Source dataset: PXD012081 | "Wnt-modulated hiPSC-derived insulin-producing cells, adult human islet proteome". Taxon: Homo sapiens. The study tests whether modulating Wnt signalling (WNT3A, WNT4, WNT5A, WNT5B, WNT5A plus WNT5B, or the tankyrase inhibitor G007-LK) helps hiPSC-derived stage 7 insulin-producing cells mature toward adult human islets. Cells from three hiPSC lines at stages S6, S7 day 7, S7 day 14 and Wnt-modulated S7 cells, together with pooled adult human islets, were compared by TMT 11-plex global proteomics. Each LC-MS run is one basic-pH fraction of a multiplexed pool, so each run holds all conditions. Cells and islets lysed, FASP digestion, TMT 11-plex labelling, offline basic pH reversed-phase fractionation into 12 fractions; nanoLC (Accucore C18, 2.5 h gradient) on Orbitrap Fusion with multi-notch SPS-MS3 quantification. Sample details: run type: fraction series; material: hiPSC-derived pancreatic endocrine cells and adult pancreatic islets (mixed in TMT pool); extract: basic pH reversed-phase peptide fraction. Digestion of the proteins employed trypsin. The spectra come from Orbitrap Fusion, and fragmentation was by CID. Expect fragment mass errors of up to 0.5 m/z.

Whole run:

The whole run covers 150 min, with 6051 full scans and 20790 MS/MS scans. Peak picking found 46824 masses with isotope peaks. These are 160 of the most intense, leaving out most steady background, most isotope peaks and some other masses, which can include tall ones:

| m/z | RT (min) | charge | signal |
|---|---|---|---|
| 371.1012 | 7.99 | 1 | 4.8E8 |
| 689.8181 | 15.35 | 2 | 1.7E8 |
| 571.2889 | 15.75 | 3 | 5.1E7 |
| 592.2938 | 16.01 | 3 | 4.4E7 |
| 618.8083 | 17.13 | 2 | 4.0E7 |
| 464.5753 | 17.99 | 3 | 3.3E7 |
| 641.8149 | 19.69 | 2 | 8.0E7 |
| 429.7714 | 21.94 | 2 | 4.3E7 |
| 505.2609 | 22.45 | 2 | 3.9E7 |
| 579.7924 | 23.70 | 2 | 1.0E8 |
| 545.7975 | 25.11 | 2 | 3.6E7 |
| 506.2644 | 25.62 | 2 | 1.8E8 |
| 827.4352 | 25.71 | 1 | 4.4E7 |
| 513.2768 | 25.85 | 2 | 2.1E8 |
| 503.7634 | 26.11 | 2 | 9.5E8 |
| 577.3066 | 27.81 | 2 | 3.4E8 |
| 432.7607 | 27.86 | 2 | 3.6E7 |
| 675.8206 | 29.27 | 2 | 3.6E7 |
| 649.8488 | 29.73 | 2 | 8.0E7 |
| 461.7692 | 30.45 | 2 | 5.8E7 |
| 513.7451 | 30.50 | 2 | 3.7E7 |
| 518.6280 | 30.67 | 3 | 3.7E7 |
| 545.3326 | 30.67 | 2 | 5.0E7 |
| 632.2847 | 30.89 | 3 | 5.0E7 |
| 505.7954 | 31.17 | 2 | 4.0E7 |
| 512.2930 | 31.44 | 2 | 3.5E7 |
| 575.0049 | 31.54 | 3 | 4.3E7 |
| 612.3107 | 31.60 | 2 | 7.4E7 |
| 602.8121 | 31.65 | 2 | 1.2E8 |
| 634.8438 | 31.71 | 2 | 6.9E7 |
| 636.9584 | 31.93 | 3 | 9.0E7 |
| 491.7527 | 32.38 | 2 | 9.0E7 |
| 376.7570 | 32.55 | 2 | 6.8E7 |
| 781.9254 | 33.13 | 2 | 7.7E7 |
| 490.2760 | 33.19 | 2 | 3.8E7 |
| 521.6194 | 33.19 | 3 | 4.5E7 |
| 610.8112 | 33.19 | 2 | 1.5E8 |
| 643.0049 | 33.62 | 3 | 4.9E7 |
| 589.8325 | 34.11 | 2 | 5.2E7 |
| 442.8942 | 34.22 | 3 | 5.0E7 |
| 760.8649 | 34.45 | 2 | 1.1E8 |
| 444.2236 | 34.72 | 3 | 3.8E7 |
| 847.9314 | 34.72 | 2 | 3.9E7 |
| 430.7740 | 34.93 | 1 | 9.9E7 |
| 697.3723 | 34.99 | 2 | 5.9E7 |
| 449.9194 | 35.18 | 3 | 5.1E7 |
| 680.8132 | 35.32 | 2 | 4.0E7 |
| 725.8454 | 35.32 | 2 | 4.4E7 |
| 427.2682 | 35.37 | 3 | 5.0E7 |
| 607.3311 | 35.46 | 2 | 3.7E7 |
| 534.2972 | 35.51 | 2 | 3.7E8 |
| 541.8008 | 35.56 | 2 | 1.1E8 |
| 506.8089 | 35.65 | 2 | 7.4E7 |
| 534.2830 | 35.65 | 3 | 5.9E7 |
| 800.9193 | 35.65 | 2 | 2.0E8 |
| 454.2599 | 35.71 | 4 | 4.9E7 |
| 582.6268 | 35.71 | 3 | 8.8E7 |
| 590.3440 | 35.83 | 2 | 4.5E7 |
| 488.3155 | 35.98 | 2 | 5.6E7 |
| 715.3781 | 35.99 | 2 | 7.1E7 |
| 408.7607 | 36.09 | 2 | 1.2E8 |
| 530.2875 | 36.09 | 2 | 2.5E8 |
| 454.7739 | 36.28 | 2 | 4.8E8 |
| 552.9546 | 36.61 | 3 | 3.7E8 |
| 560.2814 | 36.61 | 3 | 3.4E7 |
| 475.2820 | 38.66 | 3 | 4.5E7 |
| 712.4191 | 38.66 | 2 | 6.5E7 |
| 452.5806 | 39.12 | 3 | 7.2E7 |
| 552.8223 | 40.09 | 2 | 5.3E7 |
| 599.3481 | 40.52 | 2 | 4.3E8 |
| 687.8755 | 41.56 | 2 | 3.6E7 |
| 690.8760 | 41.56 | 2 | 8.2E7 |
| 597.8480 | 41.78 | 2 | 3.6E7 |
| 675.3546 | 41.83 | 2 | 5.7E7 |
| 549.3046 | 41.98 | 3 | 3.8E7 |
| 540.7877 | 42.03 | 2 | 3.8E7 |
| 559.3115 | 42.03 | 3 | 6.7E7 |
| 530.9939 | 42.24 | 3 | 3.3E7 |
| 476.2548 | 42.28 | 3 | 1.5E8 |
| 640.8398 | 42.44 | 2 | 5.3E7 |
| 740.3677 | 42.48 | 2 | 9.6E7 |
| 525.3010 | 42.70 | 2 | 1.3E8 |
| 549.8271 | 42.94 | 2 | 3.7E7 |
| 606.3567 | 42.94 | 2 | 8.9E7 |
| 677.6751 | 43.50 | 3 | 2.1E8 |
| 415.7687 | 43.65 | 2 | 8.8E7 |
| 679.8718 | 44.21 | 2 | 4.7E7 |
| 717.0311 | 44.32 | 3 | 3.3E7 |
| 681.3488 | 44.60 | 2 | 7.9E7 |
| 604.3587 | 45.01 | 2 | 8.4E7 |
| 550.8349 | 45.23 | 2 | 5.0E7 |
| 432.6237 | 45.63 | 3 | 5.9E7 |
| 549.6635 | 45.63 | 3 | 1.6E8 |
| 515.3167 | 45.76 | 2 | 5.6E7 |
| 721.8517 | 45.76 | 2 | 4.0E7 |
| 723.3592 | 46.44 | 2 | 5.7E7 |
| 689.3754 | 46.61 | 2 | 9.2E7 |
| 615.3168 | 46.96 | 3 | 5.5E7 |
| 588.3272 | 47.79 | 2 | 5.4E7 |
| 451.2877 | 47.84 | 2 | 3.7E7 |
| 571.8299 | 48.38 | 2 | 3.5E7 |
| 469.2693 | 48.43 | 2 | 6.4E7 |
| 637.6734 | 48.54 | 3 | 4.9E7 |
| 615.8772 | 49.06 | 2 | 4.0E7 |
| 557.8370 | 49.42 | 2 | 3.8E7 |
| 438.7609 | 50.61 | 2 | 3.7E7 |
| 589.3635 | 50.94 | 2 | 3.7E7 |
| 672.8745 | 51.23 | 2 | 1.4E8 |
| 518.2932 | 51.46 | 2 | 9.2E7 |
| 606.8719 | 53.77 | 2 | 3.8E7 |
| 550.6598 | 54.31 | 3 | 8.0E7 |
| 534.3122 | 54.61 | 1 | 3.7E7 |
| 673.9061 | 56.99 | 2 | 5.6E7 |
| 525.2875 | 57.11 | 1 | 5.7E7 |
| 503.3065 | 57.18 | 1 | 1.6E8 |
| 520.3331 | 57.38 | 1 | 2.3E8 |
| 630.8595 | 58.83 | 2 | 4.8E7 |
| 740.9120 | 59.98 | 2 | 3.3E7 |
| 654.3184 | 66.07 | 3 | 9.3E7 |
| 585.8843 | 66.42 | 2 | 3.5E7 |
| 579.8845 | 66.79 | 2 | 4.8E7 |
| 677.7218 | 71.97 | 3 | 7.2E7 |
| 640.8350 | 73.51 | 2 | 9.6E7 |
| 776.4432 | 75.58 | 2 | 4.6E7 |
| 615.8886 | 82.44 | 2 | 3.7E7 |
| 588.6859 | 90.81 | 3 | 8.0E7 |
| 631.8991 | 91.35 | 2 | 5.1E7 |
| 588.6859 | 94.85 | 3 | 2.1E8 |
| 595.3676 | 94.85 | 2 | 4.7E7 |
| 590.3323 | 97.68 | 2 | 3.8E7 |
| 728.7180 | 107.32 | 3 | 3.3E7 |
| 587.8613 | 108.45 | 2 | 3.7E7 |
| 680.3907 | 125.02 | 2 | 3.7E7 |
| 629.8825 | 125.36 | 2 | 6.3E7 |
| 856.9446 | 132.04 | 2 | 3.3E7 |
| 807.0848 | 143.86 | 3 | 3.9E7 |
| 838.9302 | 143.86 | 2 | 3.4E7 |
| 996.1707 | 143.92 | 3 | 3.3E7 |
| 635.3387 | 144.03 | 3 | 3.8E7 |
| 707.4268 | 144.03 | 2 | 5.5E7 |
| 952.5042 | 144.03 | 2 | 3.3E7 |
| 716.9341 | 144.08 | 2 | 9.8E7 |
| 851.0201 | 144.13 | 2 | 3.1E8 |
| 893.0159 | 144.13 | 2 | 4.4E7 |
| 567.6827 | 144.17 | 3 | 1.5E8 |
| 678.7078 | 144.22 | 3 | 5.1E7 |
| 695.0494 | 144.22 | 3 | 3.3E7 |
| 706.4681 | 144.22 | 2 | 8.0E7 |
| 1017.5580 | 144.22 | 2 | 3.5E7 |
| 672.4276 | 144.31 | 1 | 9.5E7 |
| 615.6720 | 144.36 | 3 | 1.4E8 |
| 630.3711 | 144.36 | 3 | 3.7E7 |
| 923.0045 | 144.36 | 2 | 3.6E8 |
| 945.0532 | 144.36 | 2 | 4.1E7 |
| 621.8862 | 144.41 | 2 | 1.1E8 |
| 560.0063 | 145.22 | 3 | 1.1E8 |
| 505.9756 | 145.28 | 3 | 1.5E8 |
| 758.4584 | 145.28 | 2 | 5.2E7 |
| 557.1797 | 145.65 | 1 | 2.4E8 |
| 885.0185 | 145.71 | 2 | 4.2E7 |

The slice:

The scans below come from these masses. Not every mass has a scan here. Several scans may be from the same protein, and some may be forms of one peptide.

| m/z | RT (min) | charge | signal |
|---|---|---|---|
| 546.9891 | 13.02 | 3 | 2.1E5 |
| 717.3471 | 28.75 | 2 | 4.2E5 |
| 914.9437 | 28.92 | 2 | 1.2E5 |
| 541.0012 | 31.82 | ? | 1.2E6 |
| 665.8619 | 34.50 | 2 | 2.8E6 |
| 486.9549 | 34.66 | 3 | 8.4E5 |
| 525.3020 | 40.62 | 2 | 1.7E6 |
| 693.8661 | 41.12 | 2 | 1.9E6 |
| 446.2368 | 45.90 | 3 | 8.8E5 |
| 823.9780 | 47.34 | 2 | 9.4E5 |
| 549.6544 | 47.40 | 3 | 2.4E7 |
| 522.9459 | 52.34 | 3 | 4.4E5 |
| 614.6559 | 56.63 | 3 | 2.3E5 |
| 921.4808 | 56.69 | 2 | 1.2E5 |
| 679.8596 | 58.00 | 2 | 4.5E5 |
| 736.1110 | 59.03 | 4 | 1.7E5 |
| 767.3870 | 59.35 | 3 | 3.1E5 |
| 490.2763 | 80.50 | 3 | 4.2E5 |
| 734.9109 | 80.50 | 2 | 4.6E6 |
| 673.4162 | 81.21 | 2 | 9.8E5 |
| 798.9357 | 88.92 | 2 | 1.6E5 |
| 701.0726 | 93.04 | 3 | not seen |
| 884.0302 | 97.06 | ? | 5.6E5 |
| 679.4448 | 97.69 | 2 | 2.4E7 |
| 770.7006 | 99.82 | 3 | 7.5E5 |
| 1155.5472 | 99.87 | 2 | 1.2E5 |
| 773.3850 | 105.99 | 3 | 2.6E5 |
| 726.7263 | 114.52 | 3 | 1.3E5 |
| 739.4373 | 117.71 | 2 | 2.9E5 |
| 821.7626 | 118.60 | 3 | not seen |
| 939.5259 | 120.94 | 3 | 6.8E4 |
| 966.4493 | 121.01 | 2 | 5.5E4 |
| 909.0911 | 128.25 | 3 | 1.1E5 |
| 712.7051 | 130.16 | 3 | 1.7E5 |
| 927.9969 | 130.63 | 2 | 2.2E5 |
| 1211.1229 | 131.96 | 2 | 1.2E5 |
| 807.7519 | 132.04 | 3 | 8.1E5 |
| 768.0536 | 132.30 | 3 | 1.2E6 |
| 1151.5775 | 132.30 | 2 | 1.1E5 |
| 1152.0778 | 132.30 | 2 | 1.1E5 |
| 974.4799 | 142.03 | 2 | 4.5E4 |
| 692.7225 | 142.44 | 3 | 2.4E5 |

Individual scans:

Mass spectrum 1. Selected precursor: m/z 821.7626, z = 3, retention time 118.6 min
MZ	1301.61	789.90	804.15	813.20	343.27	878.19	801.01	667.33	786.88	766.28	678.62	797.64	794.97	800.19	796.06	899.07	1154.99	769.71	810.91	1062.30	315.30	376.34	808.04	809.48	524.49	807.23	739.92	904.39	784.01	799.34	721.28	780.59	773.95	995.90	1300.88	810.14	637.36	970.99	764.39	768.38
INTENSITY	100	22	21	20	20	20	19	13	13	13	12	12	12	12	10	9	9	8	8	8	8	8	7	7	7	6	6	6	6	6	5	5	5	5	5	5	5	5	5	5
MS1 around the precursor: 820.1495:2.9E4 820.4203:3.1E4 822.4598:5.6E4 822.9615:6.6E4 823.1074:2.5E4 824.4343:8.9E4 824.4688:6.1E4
Fragment matches: 343.27 -> b1, 667.33 -> y4, 766.28 -> b13 2+ or b6-NH3, 797.64 -> y12 2+, 899.07 -> b15 2+, 315.30 -> a1, 376.34 -> y1, 1300.88 -> b11, 970.99 -> b17 2+
Putative peptide: [TMT6plex]-IAALNASSTIEDDHEGSFK[TMT6plex], probability 90%

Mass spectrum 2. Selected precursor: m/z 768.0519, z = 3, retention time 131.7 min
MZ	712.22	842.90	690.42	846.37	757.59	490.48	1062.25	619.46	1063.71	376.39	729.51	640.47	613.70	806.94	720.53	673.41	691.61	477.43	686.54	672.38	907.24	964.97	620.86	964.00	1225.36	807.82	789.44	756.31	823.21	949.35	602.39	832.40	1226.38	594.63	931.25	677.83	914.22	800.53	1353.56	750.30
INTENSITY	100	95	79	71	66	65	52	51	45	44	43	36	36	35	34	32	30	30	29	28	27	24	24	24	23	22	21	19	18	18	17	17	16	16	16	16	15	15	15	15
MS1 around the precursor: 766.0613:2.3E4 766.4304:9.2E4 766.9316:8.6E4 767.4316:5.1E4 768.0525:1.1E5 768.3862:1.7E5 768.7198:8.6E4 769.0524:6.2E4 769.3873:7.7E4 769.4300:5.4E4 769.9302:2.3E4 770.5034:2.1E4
Fragment matches: 842.90 -> b13 2+, 690.42 -> y4, 757.59 -> b11 2+, 490.48 -> y2, 619.46 -> y3, 376.39 -> y1, 613.70 -> b9 2+, 806.94 -> b12 2+, 691.61 -> y4 isotope, 686.54 -> y9 2+, 672.38 -> b4 or y4-H2O, 907.24 -> b14 2+, 620.86 -> y8 2+, 964.00 -> b15 2+, 789.44 -> y5, 949.35 -> y6, 602.39 -> y3-NH3, 1353.56 -> b10
Putative peptide: [TMT6plex]-LSLEDSGMYQC[Carbamidomethyl]VAENK[TMT6plex], probability 99%

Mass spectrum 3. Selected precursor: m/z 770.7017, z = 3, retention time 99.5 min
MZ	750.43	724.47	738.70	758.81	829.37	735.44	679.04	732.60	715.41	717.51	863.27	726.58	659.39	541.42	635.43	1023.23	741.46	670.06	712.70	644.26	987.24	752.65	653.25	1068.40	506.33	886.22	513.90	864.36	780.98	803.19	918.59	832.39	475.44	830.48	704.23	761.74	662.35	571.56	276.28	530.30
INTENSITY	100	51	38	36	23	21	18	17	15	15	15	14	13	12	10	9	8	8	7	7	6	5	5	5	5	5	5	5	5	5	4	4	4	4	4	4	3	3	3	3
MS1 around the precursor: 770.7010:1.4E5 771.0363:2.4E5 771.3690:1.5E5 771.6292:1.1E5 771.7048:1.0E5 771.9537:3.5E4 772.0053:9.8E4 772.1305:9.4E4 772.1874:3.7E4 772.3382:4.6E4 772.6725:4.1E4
Fragment matches: 750.43 -> y6, 724.47 -> b12 2+, 829.37 -> b6 or b14 2+, 715.41 -> b12-H2O 2+, 863.27 -> y7, 659.39 -> b4, 635.43 -> b11-H2O 2+ or y5-H2O, 1023.23 -> y8, 741.46 -> y13 2+ or b5-NH3, 712.70 -> y12 2+, 644.26 -> b11 2+, 653.25 -> y5, 1068.40 -> b18 2+, 506.33 -> y4, 513.90 -> b9-H2O 2+, 864.36 -> y7 isotope, 780.98 -> b13 2+, 662.35 -> y11 2+, 276.28 -> y2
Putative peptide: [TMT6plex]-NSEVVAGTGDQC[Carbamidomethyl]LPFDDTR, probability 99%

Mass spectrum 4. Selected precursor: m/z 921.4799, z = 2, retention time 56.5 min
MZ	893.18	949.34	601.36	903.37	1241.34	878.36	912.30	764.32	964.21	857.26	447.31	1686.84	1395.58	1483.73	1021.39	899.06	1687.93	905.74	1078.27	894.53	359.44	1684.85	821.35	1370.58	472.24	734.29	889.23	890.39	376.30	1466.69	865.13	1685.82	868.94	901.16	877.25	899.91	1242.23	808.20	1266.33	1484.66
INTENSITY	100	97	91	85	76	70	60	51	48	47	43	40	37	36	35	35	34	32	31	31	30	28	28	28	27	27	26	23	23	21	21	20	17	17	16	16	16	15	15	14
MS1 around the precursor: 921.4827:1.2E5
Fragment matches: 893.18 -> b5, 949.34 -> y8, 601.36 -> b3, 1241.34 -> y10, 878.36 -> y7, 912.30 -> prec-H2O 2+, 764.32 -> b4, 964.21 -> b6, 447.31 -> y2, 1395.58 -> b11, 1483.73 -> y12, 1021.39 -> b7, 1078.27 -> y9, 821.35 -> y6, 1370.58 -> y11, 472.24 -> b2, 734.29 -> y5, 376.30 -> y1, 1466.69 -> b12, 1242.23 -> y10 isotope, 1266.33 -> b10, 1484.66 -> y12 isotope
Putative peptide: [TMT6plex]-ELEYEAGSGTEAK[TMT6plex], probability 99%

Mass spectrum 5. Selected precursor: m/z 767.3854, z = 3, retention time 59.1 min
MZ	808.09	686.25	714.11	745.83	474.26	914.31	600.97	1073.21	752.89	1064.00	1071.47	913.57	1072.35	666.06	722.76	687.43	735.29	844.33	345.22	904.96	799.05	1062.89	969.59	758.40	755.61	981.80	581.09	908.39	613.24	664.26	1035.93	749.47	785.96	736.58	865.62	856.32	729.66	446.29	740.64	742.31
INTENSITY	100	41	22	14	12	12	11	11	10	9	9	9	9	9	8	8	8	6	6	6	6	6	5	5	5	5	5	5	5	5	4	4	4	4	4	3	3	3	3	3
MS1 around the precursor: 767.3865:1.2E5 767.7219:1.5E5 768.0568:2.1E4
Fragment matches: 808.09 -> y11 2+, 686.25 -> b4, 714.11 -> y9 2+, 474.26 -> b2, 914.31 -> y13 2+, 600.97 -> y7 2+, 1064.00 -> b14 2+, 687.43 -> b4 isotope, 345.22 -> b1, 908.39 -> b12 2+, 613.24 -> y4, 865.62 -> y12 2+, 729.66 -> b9 2+, 446.29 -> a2, 742.31 -> y5
Putative peptide: [TMT6plex]-DEPN[Deamidated]STPEK[TMT6plex]TEQFYR, probability 99%

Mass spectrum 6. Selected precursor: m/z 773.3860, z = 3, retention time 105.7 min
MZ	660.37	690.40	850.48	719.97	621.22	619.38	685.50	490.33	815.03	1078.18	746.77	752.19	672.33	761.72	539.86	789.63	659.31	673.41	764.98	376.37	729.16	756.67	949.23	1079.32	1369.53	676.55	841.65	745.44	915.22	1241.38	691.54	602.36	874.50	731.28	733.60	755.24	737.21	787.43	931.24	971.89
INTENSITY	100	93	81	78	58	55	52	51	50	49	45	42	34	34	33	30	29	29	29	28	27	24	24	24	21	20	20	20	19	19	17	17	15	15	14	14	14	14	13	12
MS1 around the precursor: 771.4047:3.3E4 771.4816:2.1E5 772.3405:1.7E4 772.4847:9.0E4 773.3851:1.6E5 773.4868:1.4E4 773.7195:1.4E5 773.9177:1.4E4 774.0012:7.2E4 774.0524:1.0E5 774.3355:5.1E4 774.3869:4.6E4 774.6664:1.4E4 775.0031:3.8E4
Relative to scan 2, this peptide measures about 16.00 Da heavier. Shared peaks include that scan's y1, y2, y3, y4 and y5. Moved by the same mass, divided by the ion's charge: that scan's b10 to 1369.53, b12 2+ to 815.03, b13 2+ to 850.48, b14 2+ to 915.22, b15 2+ to 971.89.
Fragment matches: 690.40 -> y4, 850.48 -> b13 2+, 621.22 -> b9 2+ or y8 2+, 619.38 -> y3, 685.50 -> b10 2+, 490.33 -> y2, 815.03 -> b12 2+, 672.33 -> b4, 539.86 -> b8 2+, 789.63 -> y5, 376.37 -> y1, 1369.53 -> b10, 676.55 -> b10-H2O 2+, 841.65 -> b13-H2O 2+, 915.22 -> b14 2+, 1241.38 -> b9, 691.54 -> y4 isotope, 602.36 -> y3-NH3, 874.50 -> b6, 787.43 -> b5, 971.89 -> b15 2+
Putative peptide: [TMT6plex]-LSLEDSGM[Oxidation]YQC[Carbamidomethyl]VAENK[TMT6plex], probability 99%

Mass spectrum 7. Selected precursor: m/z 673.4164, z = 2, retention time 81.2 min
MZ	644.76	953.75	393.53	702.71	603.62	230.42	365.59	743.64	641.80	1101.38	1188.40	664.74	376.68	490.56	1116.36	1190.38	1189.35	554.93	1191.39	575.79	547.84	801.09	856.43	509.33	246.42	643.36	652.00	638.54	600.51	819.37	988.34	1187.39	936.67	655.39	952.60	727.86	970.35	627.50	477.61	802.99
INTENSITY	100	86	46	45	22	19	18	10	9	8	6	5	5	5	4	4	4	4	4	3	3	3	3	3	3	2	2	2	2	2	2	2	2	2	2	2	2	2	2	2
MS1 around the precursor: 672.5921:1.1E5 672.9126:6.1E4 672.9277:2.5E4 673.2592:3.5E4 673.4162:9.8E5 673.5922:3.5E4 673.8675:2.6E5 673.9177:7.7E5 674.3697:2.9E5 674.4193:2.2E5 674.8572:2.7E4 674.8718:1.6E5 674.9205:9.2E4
Fragment matches: 644.76 -> y4, 953.75 -> y7, 393.53 -> b1, 702.71 -> b4, 603.62 -> b3, 365.59 -> a1, 743.64 -> y5, 664.74 -> prec-H2O 2+, 376.68 -> y1, 575.79 -> a3, 936.67 -> y7-NH3
Putative peptide: [TMT6plex]-YPLVPGNK[TMT6plex], probability 99%

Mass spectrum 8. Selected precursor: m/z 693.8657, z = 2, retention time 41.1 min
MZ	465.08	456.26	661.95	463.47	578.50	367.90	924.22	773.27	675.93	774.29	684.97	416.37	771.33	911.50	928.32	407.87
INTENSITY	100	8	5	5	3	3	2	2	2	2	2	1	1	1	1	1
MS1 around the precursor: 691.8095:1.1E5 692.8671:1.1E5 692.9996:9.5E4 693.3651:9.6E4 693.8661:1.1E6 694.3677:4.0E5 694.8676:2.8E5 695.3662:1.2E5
Fragment matches: 465.08 -> y6 2+, 456.26 -> y6-H2O 2+ or y6-NH3 2+, 463.47 -> y2, 578.50 -> y3, 924.22 -> b8
Putative peptide: [Acetyl]-MVADPPRDSK[TMT6plex], probability 90%

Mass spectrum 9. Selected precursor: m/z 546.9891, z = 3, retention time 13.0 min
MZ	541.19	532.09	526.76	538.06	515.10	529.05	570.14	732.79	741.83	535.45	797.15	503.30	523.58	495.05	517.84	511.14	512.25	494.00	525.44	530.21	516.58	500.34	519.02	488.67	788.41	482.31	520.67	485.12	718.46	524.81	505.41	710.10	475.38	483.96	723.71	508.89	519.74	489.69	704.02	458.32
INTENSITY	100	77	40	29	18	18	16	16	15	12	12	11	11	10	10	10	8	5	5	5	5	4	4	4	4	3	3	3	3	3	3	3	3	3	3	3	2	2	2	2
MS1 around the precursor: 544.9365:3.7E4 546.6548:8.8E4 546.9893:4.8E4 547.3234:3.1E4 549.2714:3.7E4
Fragment matches: -
Putative peptide: no reliable match

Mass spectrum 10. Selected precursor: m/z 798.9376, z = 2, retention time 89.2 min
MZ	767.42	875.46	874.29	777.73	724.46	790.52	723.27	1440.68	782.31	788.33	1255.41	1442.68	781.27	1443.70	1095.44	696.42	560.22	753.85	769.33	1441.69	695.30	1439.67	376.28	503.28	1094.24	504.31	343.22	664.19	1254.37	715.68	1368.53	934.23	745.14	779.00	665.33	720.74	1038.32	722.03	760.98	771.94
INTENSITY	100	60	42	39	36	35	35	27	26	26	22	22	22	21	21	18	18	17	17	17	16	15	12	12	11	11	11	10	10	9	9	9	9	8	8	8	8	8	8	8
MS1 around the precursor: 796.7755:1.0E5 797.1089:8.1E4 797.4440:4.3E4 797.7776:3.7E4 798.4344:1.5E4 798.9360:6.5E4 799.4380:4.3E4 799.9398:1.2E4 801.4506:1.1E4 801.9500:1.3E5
Fragment matches: 874.29 -> y5, 777.73 -> y4, 723.27 -> b4, 560.22 -> b3, 695.30 -> a4, 376.28 -> y1, 503.28 -> b2, 343.22 -> b1, 664.19 -> y3, 1254.37 -> y8
Putative peptide: [TMT6plex]-LC[Carbamidomethyl]GYPLC[Carbamidomethyl]QK[TMT6plex], probability 99%

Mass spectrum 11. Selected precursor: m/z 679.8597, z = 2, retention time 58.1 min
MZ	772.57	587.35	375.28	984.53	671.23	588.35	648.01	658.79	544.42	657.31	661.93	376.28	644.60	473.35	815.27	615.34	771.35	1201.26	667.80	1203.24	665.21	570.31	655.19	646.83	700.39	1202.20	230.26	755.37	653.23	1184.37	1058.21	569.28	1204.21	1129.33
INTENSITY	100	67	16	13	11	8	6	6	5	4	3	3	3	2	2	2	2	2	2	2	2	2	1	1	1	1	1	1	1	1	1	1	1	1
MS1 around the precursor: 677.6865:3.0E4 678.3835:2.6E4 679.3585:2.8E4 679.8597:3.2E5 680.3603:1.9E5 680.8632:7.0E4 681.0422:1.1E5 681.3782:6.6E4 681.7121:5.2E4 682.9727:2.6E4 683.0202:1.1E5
Fragment matches: 772.57 -> b5, 587.35 -> y5, 375.28 -> y3, 984.53 -> b7, 671.23 -> prec-H2O 2+, 588.35 -> y5 isotope, 544.42 -> b3, 657.31 -> b4, 376.28 -> y3 isotope, 473.35 -> y4-NH3
Putative peptide: [TMT6plex]-ANELDPDSLR, probability 99%

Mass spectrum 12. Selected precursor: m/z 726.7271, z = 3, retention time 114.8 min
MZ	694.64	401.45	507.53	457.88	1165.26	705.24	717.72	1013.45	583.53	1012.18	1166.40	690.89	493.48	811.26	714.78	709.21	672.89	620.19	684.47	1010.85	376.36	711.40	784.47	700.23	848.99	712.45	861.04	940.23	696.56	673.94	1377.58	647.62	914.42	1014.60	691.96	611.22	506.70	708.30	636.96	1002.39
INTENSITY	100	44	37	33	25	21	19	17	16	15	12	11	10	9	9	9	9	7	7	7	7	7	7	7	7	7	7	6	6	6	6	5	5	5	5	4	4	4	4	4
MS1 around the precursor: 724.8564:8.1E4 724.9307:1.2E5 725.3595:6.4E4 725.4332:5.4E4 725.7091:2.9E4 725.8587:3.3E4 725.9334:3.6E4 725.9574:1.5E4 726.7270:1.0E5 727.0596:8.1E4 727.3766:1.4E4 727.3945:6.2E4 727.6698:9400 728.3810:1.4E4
Fragment matches: 401.45 -> b3 2+, 507.53 -> b5 2+, 457.88 -> b4 2+, 1165.26 -> y9, 1013.45 -> b5, 583.53 -> y9 2+, 1166.40 -> y9 isotope, 811.26 -> y6, 684.47 -> b8 2+, 848.99 -> b11 2+, 940.23 -> y7, 1377.58 -> y11, 914.42 -> b4, 1014.60 -> b5 isotope, 1002.39 -> b13 2+
Putative peptide: [TMT6plex]-VK[TMT6plex]DIVPQEAEEFC[Carbamidomethyl]R, probability 99%

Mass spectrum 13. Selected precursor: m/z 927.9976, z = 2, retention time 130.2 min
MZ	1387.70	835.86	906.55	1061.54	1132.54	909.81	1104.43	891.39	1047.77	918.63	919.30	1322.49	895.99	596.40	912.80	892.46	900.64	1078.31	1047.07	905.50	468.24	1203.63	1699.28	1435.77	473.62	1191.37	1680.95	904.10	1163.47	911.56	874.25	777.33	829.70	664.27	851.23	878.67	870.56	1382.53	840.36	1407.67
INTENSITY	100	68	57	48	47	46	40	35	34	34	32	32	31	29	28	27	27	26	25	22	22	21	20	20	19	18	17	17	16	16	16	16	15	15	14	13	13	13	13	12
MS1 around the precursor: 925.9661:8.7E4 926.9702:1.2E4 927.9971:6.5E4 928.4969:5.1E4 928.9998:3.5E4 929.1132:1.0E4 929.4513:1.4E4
Fragment matches: -
Putative peptide: none found

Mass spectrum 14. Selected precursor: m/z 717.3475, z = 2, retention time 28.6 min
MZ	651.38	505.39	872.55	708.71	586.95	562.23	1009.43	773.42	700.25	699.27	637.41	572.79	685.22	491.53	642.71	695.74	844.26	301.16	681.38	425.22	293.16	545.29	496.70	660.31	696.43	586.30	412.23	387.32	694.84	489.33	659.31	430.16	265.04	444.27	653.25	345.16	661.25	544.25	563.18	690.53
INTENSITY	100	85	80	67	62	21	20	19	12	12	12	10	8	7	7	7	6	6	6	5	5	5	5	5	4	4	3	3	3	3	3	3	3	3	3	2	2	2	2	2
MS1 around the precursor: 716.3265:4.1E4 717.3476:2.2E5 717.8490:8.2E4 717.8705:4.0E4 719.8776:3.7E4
Fragment matches: 651.38 -> b9 2+, 505.39 -> b7 2+, 872.55 -> b6, 708.71 -> prec-H2O 2+, 586.95 -> b8 2+, 562.23 -> y4, 1009.43 -> b7, 773.42 -> b5, 425.22 -> y3, 659.31 -> b4, 444.27 -> b2, 345.16 -> b1, 544.25 -> y4-H2O, 563.18 -> y4 isotope
Putative peptide: [TMT6plex]-DVTNNVHYEN, probability 99%

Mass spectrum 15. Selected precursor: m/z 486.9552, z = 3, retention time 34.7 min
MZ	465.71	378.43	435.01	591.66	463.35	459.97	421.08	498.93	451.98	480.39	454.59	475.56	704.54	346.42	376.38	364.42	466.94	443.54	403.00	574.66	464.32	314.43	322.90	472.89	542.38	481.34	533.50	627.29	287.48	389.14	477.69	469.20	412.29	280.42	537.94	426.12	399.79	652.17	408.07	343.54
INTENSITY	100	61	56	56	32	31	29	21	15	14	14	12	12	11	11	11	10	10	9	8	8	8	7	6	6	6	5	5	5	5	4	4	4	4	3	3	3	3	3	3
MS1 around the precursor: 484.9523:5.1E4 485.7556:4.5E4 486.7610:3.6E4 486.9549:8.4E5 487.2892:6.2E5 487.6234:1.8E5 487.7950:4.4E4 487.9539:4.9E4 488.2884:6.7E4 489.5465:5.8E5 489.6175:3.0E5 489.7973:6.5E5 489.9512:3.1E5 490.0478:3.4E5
Fragment matches: 378.43 -> b4 2+, 435.01 -> b5 2+, 463.35 -> y2, 498.93 -> b6 2+, 480.39 -> b2, 704.54 -> y4, 376.38 -> y1, 464.32 -> y2 isotope, 542.38 -> b7 2+, 481.34 -> b2 isotope
Putative peptide: [TMT6plex]-LHM[Oxidation]QLQSK[TMT6plex], probability 99%

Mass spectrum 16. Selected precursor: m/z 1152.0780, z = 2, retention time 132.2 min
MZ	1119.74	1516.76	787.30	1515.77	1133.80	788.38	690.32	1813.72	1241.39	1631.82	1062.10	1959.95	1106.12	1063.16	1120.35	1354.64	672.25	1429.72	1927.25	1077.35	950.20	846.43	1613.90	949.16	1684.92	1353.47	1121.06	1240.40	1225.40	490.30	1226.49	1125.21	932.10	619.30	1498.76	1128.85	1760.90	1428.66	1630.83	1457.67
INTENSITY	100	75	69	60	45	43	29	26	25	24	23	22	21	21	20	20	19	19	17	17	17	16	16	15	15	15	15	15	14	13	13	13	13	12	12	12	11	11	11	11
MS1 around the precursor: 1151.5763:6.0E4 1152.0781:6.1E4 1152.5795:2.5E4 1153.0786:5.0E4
Fragment matches: 787.30 -> b5, 1515.77 -> y11, 788.38 -> b5 isotope, 690.32 -> y4, 1959.95 -> y15, 1354.64 -> y9-NH3, 672.25 -> b4, 1077.35 -> y7, 846.43 -> a6, 949.16 -> y6, 1353.47 -> b10, 1240.40 -> y8, 1225.40 -> b9, 490.30 -> y2, 1226.49 -> b9 isotope, 619.30 -> y3, 1428.66 -> y10, 1630.83 -> y12
Putative peptide: [TMT6plex]-LSLEDSGMYQC[Carbamidomethyl]VAENK[TMT6plex] with an M+1 precursor, probability 99%

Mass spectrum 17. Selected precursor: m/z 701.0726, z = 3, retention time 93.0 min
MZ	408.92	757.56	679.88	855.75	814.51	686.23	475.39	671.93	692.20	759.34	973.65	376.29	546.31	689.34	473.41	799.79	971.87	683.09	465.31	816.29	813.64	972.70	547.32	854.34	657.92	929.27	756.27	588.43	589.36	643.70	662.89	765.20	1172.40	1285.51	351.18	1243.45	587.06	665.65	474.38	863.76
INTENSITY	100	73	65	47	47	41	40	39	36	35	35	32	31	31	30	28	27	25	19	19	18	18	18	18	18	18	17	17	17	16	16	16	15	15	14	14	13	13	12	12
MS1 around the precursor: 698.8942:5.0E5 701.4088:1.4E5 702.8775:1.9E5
Fragment matches: 408.92 -> b5 2+, 757.56 -> b12 2+, 475.39 -> y2, 671.93 -> b10 2+, 759.34 -> y5, 376.29 -> y1, 465.31 -> b6 2+, 816.29 -> b5, 854.34 -> b14-H2O 2+, 929.27 -> b6, 588.43 -> y3, 643.70 -> y10 2+, 662.89 -> b10-H2O 2+, 1172.40 -> y9, 1285.51 -> y10, 351.18 -> b4 2+, 587.06 -> y9 2+, 863.76 -> b14 2+
Putative peptide: [TMT6plex]-SIRDDIPSTQGNLVK[TMT6plex], probability 99%

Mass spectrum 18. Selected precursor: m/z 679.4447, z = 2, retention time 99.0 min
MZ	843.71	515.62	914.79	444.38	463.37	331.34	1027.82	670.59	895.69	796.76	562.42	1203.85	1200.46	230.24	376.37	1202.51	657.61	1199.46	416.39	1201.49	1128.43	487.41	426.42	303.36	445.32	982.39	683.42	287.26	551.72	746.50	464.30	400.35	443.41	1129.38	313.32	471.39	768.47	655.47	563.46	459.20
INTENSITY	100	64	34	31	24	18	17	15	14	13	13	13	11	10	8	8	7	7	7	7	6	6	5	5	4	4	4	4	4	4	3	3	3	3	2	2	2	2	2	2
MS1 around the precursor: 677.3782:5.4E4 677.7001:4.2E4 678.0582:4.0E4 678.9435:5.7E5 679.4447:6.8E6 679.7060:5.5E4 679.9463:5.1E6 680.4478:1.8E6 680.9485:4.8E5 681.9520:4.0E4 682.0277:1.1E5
Fragment matches: 843.71 -> y6, 515.62 -> b3, 914.79 -> y7, 444.38 -> b2, 463.37 -> y2, 331.34 -> b1, 1027.82 -> y8, 670.59 -> prec-H2O 2+, 895.69 -> b7, 796.76 -> b6, 562.42 -> y3, 376.37 -> y1, 657.61 -> y4-H2O, 416.39 -> a2, 487.41 -> a3, 426.42 -> b2-H2O, 303.36 -> a1, 683.42 -> b5, 746.50 -> y5, 464.30 -> y2 isotope, 563.46 -> y3 isotope
Putative peptide: [TMT6plex]-TIAPALVSK[TMT6plex], probability 99%

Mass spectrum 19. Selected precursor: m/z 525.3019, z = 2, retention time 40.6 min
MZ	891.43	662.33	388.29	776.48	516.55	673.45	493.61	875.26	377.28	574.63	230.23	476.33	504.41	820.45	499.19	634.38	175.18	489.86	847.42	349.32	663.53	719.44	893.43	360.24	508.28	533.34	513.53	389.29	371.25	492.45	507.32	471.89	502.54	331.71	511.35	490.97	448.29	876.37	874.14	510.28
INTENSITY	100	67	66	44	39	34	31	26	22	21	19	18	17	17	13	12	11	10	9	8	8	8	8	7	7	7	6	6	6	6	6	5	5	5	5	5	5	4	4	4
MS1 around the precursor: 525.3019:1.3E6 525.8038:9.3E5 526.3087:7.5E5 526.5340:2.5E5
Fragment matches: 662.33 -> b4, 388.29 -> y4, 776.48 -> b6, 516.55 -> prec-H2O 2+, 673.45 -> y7, 377.28 -> b1, 476.33 -> b2, 634.38 -> a4, 175.18 -> y1, 349.32 -> a1, 719.44 -> b5, 533.34 -> b3, 389.29 -> y4 isotope, 371.25 -> y4-NH3, 448.29 -> a2
Putative peptide: [TMT6plex]-FVGEGGVR, probability 99%

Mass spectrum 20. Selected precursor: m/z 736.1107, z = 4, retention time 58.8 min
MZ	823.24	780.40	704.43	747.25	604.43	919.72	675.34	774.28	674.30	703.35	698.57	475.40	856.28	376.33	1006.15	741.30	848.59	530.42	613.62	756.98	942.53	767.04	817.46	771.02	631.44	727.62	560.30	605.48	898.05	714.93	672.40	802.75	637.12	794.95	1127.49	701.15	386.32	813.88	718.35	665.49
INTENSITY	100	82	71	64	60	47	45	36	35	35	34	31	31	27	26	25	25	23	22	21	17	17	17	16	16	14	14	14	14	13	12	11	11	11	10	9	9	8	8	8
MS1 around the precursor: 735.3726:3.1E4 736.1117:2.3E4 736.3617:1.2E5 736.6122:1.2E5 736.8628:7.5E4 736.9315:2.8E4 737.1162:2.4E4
Fragment matches: 823.24 -> b21 3+, 780.40 -> b20 3+, 704.43 -> b18 3+, 747.25 -> b19 3+, 604.43 -> y3, 919.72 -> b15 2+ or y6, 675.34 -> b17 3+, 774.28 -> b12 2+, 674.30 -> b5, 703.35 -> y4, 698.57 -> y11 2+, 475.40 -> y2, 376.33 -> y1, 1006.15 -> y16 2+, 848.59 -> y13 2+, 613.62 -> b15 3+, 756.98 -> y18 3+, 767.04 -> y12 2+, 560.30 -> b4, 605.48 -> y3 isotope, 898.05 -> y14 2+, 802.75 -> b13 2+, 637.12 -> b16 3+, 794.95 -> y19 3+, 718.35 -> y17-H2O 3+
Putative peptide: [TMT6plex]-GASDNPC[Carbamidomethyl]SEVYHGPHANSEVEVK[TMT6plex], probability 99%

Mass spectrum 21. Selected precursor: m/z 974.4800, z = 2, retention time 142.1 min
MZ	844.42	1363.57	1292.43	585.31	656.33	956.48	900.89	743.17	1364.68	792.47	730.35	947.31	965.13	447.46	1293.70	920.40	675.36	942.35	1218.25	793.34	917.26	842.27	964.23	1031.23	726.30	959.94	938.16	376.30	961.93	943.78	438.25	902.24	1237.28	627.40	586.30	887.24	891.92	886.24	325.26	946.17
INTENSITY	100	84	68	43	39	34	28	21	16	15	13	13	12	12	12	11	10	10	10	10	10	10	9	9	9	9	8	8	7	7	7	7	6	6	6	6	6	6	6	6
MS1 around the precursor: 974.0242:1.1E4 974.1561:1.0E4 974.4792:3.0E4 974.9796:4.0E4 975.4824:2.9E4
Fragment matches: 1363.57 -> b12, 1292.43 -> b11, 585.31 -> y5, 656.33 -> y6, 1364.68 -> b12 isotope, 730.35 -> b5, 965.13 -> prec-H2O 2+, 1218.25 -> y12, 917.26 -> y9, 842.27 -> y8-H2O, 1031.23 -> b8, 902.24 -> b7, 586.30 -> y5 isotope
Putative peptide: [TMT6plex]-DATNVGDEGGFAPNILE, probability 85%

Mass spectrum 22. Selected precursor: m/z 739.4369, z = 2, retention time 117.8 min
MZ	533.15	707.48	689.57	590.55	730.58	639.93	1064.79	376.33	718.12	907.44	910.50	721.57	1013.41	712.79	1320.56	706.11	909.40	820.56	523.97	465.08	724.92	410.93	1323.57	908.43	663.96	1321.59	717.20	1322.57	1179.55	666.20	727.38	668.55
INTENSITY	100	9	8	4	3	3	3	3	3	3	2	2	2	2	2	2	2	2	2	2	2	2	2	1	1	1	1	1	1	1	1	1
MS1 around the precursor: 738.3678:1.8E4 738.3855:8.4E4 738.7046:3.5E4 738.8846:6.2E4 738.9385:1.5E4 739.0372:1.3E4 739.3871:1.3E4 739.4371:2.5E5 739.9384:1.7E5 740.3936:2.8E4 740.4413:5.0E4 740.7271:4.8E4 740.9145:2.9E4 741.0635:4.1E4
Fragment matches: 730.58 -> prec-H2O 2+, 376.33 -> y1
Putative peptide: [TMT6plex]-ILSAEFDPK[TMT6plex], probability 60%

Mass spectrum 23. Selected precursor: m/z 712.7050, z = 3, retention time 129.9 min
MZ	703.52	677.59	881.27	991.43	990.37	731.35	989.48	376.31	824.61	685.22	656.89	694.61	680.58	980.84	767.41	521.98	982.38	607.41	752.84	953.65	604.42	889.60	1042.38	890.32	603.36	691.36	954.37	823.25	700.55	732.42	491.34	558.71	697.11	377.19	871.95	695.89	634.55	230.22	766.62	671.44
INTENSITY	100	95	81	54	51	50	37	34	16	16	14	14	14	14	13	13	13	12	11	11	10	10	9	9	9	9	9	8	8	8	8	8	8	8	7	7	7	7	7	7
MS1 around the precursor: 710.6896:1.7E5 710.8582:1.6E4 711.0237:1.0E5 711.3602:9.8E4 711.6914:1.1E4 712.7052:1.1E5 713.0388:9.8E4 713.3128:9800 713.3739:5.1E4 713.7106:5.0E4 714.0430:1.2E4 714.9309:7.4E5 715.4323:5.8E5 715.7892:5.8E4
Fragment matches: -
Putative peptide: unassigned

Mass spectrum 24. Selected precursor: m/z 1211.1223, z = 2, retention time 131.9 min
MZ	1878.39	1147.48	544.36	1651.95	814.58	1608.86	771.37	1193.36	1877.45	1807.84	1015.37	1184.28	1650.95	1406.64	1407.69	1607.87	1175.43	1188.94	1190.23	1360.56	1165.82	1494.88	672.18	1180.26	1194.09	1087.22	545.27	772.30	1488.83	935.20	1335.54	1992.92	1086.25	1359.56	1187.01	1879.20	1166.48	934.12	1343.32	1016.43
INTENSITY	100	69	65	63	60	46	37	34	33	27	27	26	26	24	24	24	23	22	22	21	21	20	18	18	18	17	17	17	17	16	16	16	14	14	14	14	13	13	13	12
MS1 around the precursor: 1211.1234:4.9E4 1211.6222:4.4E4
Fragment matches: 1878.39 -> y18, 544.36 -> b3, 814.58 -> y8, 771.37 -> b6, 1015.37 -> y10, 1650.95 -> y15, 1406.64 -> b11, 1407.69 -> b11 isotope, 1607.87 -> b13, 545.27 -> b3 isotope, 772.30 -> b6 isotope, 1335.54 -> b10, 1992.92 -> y19, 1359.56 -> y13, 1879.20 -> y18 isotope, 1016.43 -> y10 isotope
Putative peptide: [TMT6plex]-AQDAGVYQC[Carbamidomethyl]LASNPVGTVVSR, probability 90%

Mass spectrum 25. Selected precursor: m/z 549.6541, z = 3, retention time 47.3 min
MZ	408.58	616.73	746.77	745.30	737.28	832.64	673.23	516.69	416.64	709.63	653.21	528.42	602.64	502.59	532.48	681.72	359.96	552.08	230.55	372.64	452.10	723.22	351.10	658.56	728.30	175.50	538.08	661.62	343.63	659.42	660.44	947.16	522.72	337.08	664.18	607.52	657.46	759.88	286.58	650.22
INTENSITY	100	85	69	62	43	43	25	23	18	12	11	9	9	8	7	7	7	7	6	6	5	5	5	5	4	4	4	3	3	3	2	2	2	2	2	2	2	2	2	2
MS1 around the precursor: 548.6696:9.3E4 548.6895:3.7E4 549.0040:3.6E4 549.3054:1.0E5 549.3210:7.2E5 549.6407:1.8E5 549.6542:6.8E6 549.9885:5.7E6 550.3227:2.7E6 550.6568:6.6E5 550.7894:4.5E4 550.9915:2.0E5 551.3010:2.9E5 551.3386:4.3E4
Fragment matches: 408.58 -> b3 2+, 616.73 -> b7 2+ or y5, 737.28 -> b9 2+, 832.64 -> y7, 673.23 -> b8 2+, 516.69 -> b5 2+, 416.64 -> y3, 653.21 -> y9 2+, 528.42 -> y4-NH3, 552.08 -> b6 2+, 452.10 -> b4 2+, 351.10 -> b2 2+, 175.50 -> y1, 343.63 -> b1, 664.18 -> b8-H2O 2+
Putative peptide: [TMT6plex]-LK[TMT6plex]DSEAELQR, probability 99%

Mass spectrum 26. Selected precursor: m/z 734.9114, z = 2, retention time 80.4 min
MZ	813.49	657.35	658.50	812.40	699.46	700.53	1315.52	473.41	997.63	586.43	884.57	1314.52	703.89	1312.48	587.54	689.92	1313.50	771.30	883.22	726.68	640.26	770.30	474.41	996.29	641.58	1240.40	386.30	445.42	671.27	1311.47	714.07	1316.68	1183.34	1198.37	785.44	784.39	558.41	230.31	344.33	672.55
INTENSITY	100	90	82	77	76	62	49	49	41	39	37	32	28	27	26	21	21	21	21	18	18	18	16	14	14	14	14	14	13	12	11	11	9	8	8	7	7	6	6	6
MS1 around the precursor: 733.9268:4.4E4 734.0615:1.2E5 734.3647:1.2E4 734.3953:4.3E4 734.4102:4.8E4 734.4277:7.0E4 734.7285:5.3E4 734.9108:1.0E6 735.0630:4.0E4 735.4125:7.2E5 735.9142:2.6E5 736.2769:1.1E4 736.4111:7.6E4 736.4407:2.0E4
Fragment matches: 657.35 -> y5, 812.40 -> b6, 699.46 -> b5, 473.41 -> b3, 586.43 -> b4, 883.22 -> y7, 726.68 -> prec-NH3 2+, 640.26 -> y5-NH3, 770.30 -> y6, 474.41 -> b3 isotope, 996.29 -> y8, 445.42 -> a3, 784.39 -> a6, 558.41 -> a4, 344.33 -> b2
Putative peptide: [TMT6plex]-GGEILIPC[Carbamidomethyl]QPR, probability 99%

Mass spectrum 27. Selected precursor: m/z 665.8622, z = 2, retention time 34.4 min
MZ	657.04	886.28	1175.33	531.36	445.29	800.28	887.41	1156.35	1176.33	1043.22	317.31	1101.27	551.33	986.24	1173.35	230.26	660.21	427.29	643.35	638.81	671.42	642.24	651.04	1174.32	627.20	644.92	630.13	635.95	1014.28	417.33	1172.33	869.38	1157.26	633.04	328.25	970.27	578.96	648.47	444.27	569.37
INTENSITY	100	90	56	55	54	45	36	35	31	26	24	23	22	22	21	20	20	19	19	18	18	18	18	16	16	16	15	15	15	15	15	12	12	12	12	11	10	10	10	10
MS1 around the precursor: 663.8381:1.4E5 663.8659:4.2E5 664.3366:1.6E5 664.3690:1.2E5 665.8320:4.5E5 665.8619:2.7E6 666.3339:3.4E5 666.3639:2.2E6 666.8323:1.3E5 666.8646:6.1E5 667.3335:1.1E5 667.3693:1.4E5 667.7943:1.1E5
Fragment matches: 657.04 -> prec-H2O 2+, 886.28 -> y8, 531.36 -> y5, 445.29 -> b2, 800.28 -> b5, 1156.35 -> b9, 1043.22 -> b8, 317.31 -> b1, 986.24 -> b7, 660.21 -> y6, 427.29 -> b2-H2O or y4-NH3, 643.35 -> a4 or y6-NH3, 671.42 -> b4, 642.24 -> y6-H2O, 1014.28 -> y9, 417.33 -> a2, 869.38 -> b6-H2O or y8-NH3, 1157.26 -> b9 isotope, 444.27 -> y4
Putative peptide: [TMT6plex]-SQPEESVGLR, probability 99%

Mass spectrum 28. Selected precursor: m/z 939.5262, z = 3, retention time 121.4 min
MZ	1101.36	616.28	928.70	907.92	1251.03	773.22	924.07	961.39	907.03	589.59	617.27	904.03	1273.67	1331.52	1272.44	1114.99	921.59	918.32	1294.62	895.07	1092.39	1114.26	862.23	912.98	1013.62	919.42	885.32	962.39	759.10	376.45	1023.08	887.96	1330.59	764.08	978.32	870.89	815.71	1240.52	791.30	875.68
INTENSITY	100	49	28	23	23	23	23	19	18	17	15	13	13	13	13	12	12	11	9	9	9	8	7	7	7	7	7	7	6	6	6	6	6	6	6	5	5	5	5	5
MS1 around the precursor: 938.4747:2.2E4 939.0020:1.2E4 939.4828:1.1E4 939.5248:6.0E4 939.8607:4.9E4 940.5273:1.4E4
Fragment matches: 1101.36 -> y18 2+, 616.28 -> b4, 928.70 -> b15 2+, 1251.03 -> y21 2+, 773.22 -> y5-H2O or b12 2+, 961.39 -> y7, 617.27 -> b4 isotope, 1272.44 -> y10, 1114.99 -> b19 2+, 1092.39 -> y18-H2O 2+ or y18-NH3 2+, 1013.62 -> b17 2+, 885.32 -> y13-H2O 2+, 962.39 -> y7 isotope, 1023.08 -> y16 2+, 870.89 -> b14 2+, 815.71 -> y11 2+, 791.30 -> y5
Putative peptide: [TMT6plex]-SPSN[Deamidated]GVGSLASK[TMT6plex]PVDVASDNVK[TMT6plex], probability 95%

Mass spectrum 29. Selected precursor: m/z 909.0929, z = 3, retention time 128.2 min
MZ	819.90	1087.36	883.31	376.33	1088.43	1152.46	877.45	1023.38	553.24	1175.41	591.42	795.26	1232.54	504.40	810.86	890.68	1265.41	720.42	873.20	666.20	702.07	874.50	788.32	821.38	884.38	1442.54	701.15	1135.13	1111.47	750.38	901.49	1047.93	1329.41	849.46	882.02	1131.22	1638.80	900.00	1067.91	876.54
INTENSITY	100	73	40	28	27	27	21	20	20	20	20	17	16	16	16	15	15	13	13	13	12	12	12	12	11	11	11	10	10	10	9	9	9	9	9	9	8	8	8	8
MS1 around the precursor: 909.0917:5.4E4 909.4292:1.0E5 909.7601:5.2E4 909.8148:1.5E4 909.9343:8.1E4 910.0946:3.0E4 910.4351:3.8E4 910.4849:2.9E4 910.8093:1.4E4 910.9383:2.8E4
Fragment matches: 819.90 -> y13 2+, 376.33 -> y1, 1175.41 -> b19 2+, 591.42 -> y4, 504.40 -> y3, 810.86 -> y13-H2O 2+, 720.42 -> y5, 702.07 -> b10 2+, 874.50 -> b13 2+, 788.32 -> b5, 1111.47 -> b17 2+, 750.38 -> b11-H2O 2+, 901.49 -> b6, 849.46 -> y6, 1131.22 -> b18-H2O 2+, 1638.80 -> y13, 1067.91 -> b16 2+ or y17-H2O 2+
Putative peptide: [TMT6plex]-VEDQSIWPSMDDDEEESGAK[TMT6plex], probability 90%

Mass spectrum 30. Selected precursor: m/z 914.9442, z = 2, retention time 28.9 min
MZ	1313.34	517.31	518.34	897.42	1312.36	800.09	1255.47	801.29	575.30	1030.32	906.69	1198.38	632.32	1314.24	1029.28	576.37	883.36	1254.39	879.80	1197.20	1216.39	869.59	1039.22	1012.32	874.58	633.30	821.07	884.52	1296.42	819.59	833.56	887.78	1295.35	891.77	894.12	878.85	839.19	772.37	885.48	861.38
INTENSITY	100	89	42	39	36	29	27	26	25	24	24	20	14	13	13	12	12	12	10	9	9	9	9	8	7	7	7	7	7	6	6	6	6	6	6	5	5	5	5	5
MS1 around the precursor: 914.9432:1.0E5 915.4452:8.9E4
Fragment matches: 517.31 -> y5, 518.34 -> y5 isotope, 897.42 -> b6, 1312.36 -> b10, 800.09 -> b5, 575.30 -> b3, 632.32 -> y6, 1029.28 -> y10, 576.37 -> b3 isotope, 1254.39 -> y12, 1197.20 -> b9, 1012.32 -> y10-NH3, 633.30 -> y6 isotope, 1295.35 -> b10-NH3, 772.37 -> a5
Putative peptide: [TMT6plex]-AC[Carbamidomethyl]NPQPNGEN[Deamidated]AISAR, probability 65%

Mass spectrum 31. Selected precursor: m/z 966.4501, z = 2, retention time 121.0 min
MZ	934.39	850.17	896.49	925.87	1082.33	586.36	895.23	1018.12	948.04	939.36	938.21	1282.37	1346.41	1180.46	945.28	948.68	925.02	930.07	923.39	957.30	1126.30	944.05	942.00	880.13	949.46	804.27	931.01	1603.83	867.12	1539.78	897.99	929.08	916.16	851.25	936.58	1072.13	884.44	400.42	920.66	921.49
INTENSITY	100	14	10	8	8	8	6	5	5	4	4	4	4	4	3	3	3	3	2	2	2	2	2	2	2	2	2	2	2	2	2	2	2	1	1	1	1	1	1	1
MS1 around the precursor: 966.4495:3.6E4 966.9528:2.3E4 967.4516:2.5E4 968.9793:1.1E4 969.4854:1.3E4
Fragment matches: 850.17 -> y7, 1082.33 -> b8, 586.36 -> b4, 939.36 -> a7, 1346.41 -> y11, 957.30 -> prec-H2O 2+, 880.13 -> b6, 851.25 -> y7 isotope
Putative peptide: [TMT6plex]-VAADM[Oxidation]FSDGNFNWGR, probability 90%

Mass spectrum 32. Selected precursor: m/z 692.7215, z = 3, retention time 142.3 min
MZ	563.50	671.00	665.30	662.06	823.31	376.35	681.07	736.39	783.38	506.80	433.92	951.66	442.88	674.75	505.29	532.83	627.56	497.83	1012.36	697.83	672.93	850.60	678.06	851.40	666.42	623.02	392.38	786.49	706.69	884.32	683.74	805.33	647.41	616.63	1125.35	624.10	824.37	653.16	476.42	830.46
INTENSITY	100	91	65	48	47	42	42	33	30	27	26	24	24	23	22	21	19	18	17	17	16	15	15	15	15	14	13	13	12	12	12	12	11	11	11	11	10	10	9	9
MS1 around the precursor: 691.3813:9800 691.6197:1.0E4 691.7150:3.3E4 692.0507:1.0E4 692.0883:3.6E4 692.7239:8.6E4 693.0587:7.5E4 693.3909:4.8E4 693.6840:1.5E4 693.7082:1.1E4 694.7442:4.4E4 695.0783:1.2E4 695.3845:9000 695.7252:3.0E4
Fragment matches: 563.50 -> b8 2+, 671.00 -> b10 2+, 665.30 -> y3, 662.06 -> b10-H2O 2+, 823.31 -> y5, 376.35 -> y1, 736.39 -> y4, 783.38 -> b5, 506.80 -> b7 2+, 951.66 -> y6, 505.29 -> y2, 532.83 -> y7 2+, 627.56 -> b9 2+, 497.83 -> b7-H2O 2+, 666.42 -> y3 isotope, 786.49 -> b12 2+, 706.69 -> b11 2+, 884.32 -> b6, 805.33 -> y5-H2O, 647.41 -> y9 2+, 824.37 -> y5 isotope, 476.42 -> y6 2+
Putative peptide: [TMT6plex]-LQQALTQLQSAC[Carbamidomethyl]EK[TMT6plex], probability 99%

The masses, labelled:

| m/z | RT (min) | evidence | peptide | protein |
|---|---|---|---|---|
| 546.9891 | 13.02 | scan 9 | unknown | - |
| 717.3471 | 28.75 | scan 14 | [TMT6plex]-DVTNNVHYEN | SEPTIN7 |
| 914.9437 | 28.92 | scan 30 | [TMT6plex]-AC[Carbamidomethyl]NPQPNGEN[Deamidated]AISAR (uncertain) | PLBD2, if the peptide is right |
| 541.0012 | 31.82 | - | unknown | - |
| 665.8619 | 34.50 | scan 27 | [TMT6plex]-SQPEESVGLR | NECTIN4 |
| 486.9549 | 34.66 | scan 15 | [TMT6plex]-LHM[Oxidation]QLQSK[TMT6plex] | NAPB |
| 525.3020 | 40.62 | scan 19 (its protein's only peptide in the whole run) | [TMT6plex]-FVGEGGVR | GP2 (rests on one peptide) |
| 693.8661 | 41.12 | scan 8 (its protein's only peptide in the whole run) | [Acetyl]-MVADPPRDSK[TMT6plex] | SLC1A5 (rests on one peptide) |
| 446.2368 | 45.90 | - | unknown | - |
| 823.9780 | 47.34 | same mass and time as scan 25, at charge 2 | [TMT6plex]-LK[TMT6plex]DSEAELQR | SEPTIN7 |
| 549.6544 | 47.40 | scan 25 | [TMT6plex]-LK[TMT6plex]DSEAELQR | SEPTIN7 |
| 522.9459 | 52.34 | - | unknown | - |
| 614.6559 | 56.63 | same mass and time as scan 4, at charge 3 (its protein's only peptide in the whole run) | [TMT6plex]-ELEYEAGSGTEAK[TMT6plex] | SDK1 (rests on one peptide) |
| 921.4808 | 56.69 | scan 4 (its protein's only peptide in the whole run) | [TMT6plex]-ELEYEAGSGTEAK[TMT6plex] | SDK1 (rests on one peptide) |
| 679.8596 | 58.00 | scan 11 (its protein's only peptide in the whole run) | [TMT6plex]-ANELDPDSLR | KAT6B (rests on one peptide) |
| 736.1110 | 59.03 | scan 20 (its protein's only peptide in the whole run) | [TMT6plex]-GASDNPC[Carbamidomethyl]SEVYHGPHANSEVEVK[TMT6plex] | CPA4 (rests on one peptide) |
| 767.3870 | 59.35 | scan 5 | [TMT6plex]-DEPN[Deamidated]STPEK[TMT6plex]TEQFYR | RSL1D1 |
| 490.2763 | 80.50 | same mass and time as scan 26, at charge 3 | [TMT6plex]-GGEILIPC[Carbamidomethyl]QPR | CNTN2 |
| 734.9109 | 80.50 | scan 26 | [TMT6plex]-GGEILIPC[Carbamidomethyl]QPR | CNTN2 |
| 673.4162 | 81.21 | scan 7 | [TMT6plex]-YPLVPGNK[TMT6plex] | PLBD2 |
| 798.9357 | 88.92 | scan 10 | [TMT6plex]-LC[Carbamidomethyl]GYPLC[Carbamidomethyl]QK[TMT6plex] | RPAP2 |
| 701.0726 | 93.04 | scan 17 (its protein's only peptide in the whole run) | [TMT6plex]-SIRDDIPSTQGNLVK[TMT6plex] | TGFBR3 (rests on one peptide) |
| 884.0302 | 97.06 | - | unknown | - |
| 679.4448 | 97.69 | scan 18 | [TMT6plex]-TIAPALVSK[TMT6plex] | ENO1 |
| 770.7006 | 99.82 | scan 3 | [TMT6plex]-NSEVVAGTGDQC[Carbamidomethyl]LPFDDTR | TENM4 |
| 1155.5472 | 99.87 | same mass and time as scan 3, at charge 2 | [TMT6plex]-NSEVVAGTGDQC[Carbamidomethyl]LPFDDTR | TENM4 |
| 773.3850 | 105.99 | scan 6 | [TMT6plex]-LSLEDSGM[Oxidation]YQC[Carbamidomethyl]VAENK[TMT6plex] | CNTN2 |
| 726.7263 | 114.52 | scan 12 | [TMT6plex]-VK[TMT6plex]DIVPQEAEEFC[Carbamidomethyl]R | TENM4 |
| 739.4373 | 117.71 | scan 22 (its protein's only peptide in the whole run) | [TMT6plex]-ILSAEFDPK[TMT6plex] (uncertain) | HLX, if the peptide is right (rests on one peptide) |
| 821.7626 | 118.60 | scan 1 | [TMT6plex]-IAALNASSTIEDDHEGSFK[TMT6plex] | CABIN1 |
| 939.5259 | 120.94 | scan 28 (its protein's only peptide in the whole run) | [TMT6plex]-SPSN[Deamidated]GVGSLASK[TMT6plex]PVDVASDNVK[TMT6plex] | TMEM38B (rests on one peptide) |
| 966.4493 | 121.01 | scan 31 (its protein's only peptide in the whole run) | [TMT6plex]-VAADM[Oxidation]FSDGNFNWGR | BAX (rests on one peptide) |
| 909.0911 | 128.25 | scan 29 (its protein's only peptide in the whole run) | [TMT6plex]-VEDQSIWPSMDDDEEESGAK[TMT6plex] | TMEM115 (rests on one peptide) |
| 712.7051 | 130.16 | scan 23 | unknown | - |
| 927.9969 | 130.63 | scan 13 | unknown | - |
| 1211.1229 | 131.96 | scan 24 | [TMT6plex]-AQDAGVYQC[Carbamidomethyl]LASNPVGTVVSR | CNTN2 |
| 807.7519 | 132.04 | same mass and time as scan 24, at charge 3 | [TMT6plex]-AQDAGVYQC[Carbamidomethyl]LASNPVGTVVSR | CNTN2 |
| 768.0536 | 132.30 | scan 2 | [TMT6plex]-LSLEDSGMYQC[Carbamidomethyl]VAENK[TMT6plex] | CNTN2 |
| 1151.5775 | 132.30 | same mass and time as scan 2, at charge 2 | [TMT6plex]-LSLEDSGMYQC[Carbamidomethyl]VAENK[TMT6plex] | CNTN2 |
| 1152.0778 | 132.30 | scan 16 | [TMT6plex]-LSLEDSGMYQC[Carbamidomethyl]VAENK[TMT6plex] with an M+1 precursor | CNTN2 |
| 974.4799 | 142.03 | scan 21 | [TMT6plex]-DATNVGDEGGFAPNILE | ENO1 (or a close relative) |
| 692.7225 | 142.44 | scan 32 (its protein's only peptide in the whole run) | [TMT6plex]-LQQALTQLQSAC[Carbamidomethyl]EK[TMT6plex] | AMOTL1 (rests on one peptide) |

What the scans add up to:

- Scans 2, 6, 16, 24 and 26: 3 peptides of Contactin-2 (CNTN2, Q02246). These scans cover residues 103-123, 385-400 and 433-443 of its 1040 residues.
- Scans 3 and 12: 2 peptides of Teneurin-4 (TENM4, Q6N022). These scans cover residues 60-73 and 1317-1335 of its 2769 residues.
- Scans 14 and 25: 2 peptides of Septin-7 (SEPTIN7, Q16181). These scans cover residues 299-308 and 372-381 of its 437 residues.
- Scans 18 and 21: 2 peptides of Alpha-enolase (ENO1, P06733). These scans cover residues 72-80 and 203-219 of its 434 residues. 1 of the peptides could also come from a close relative.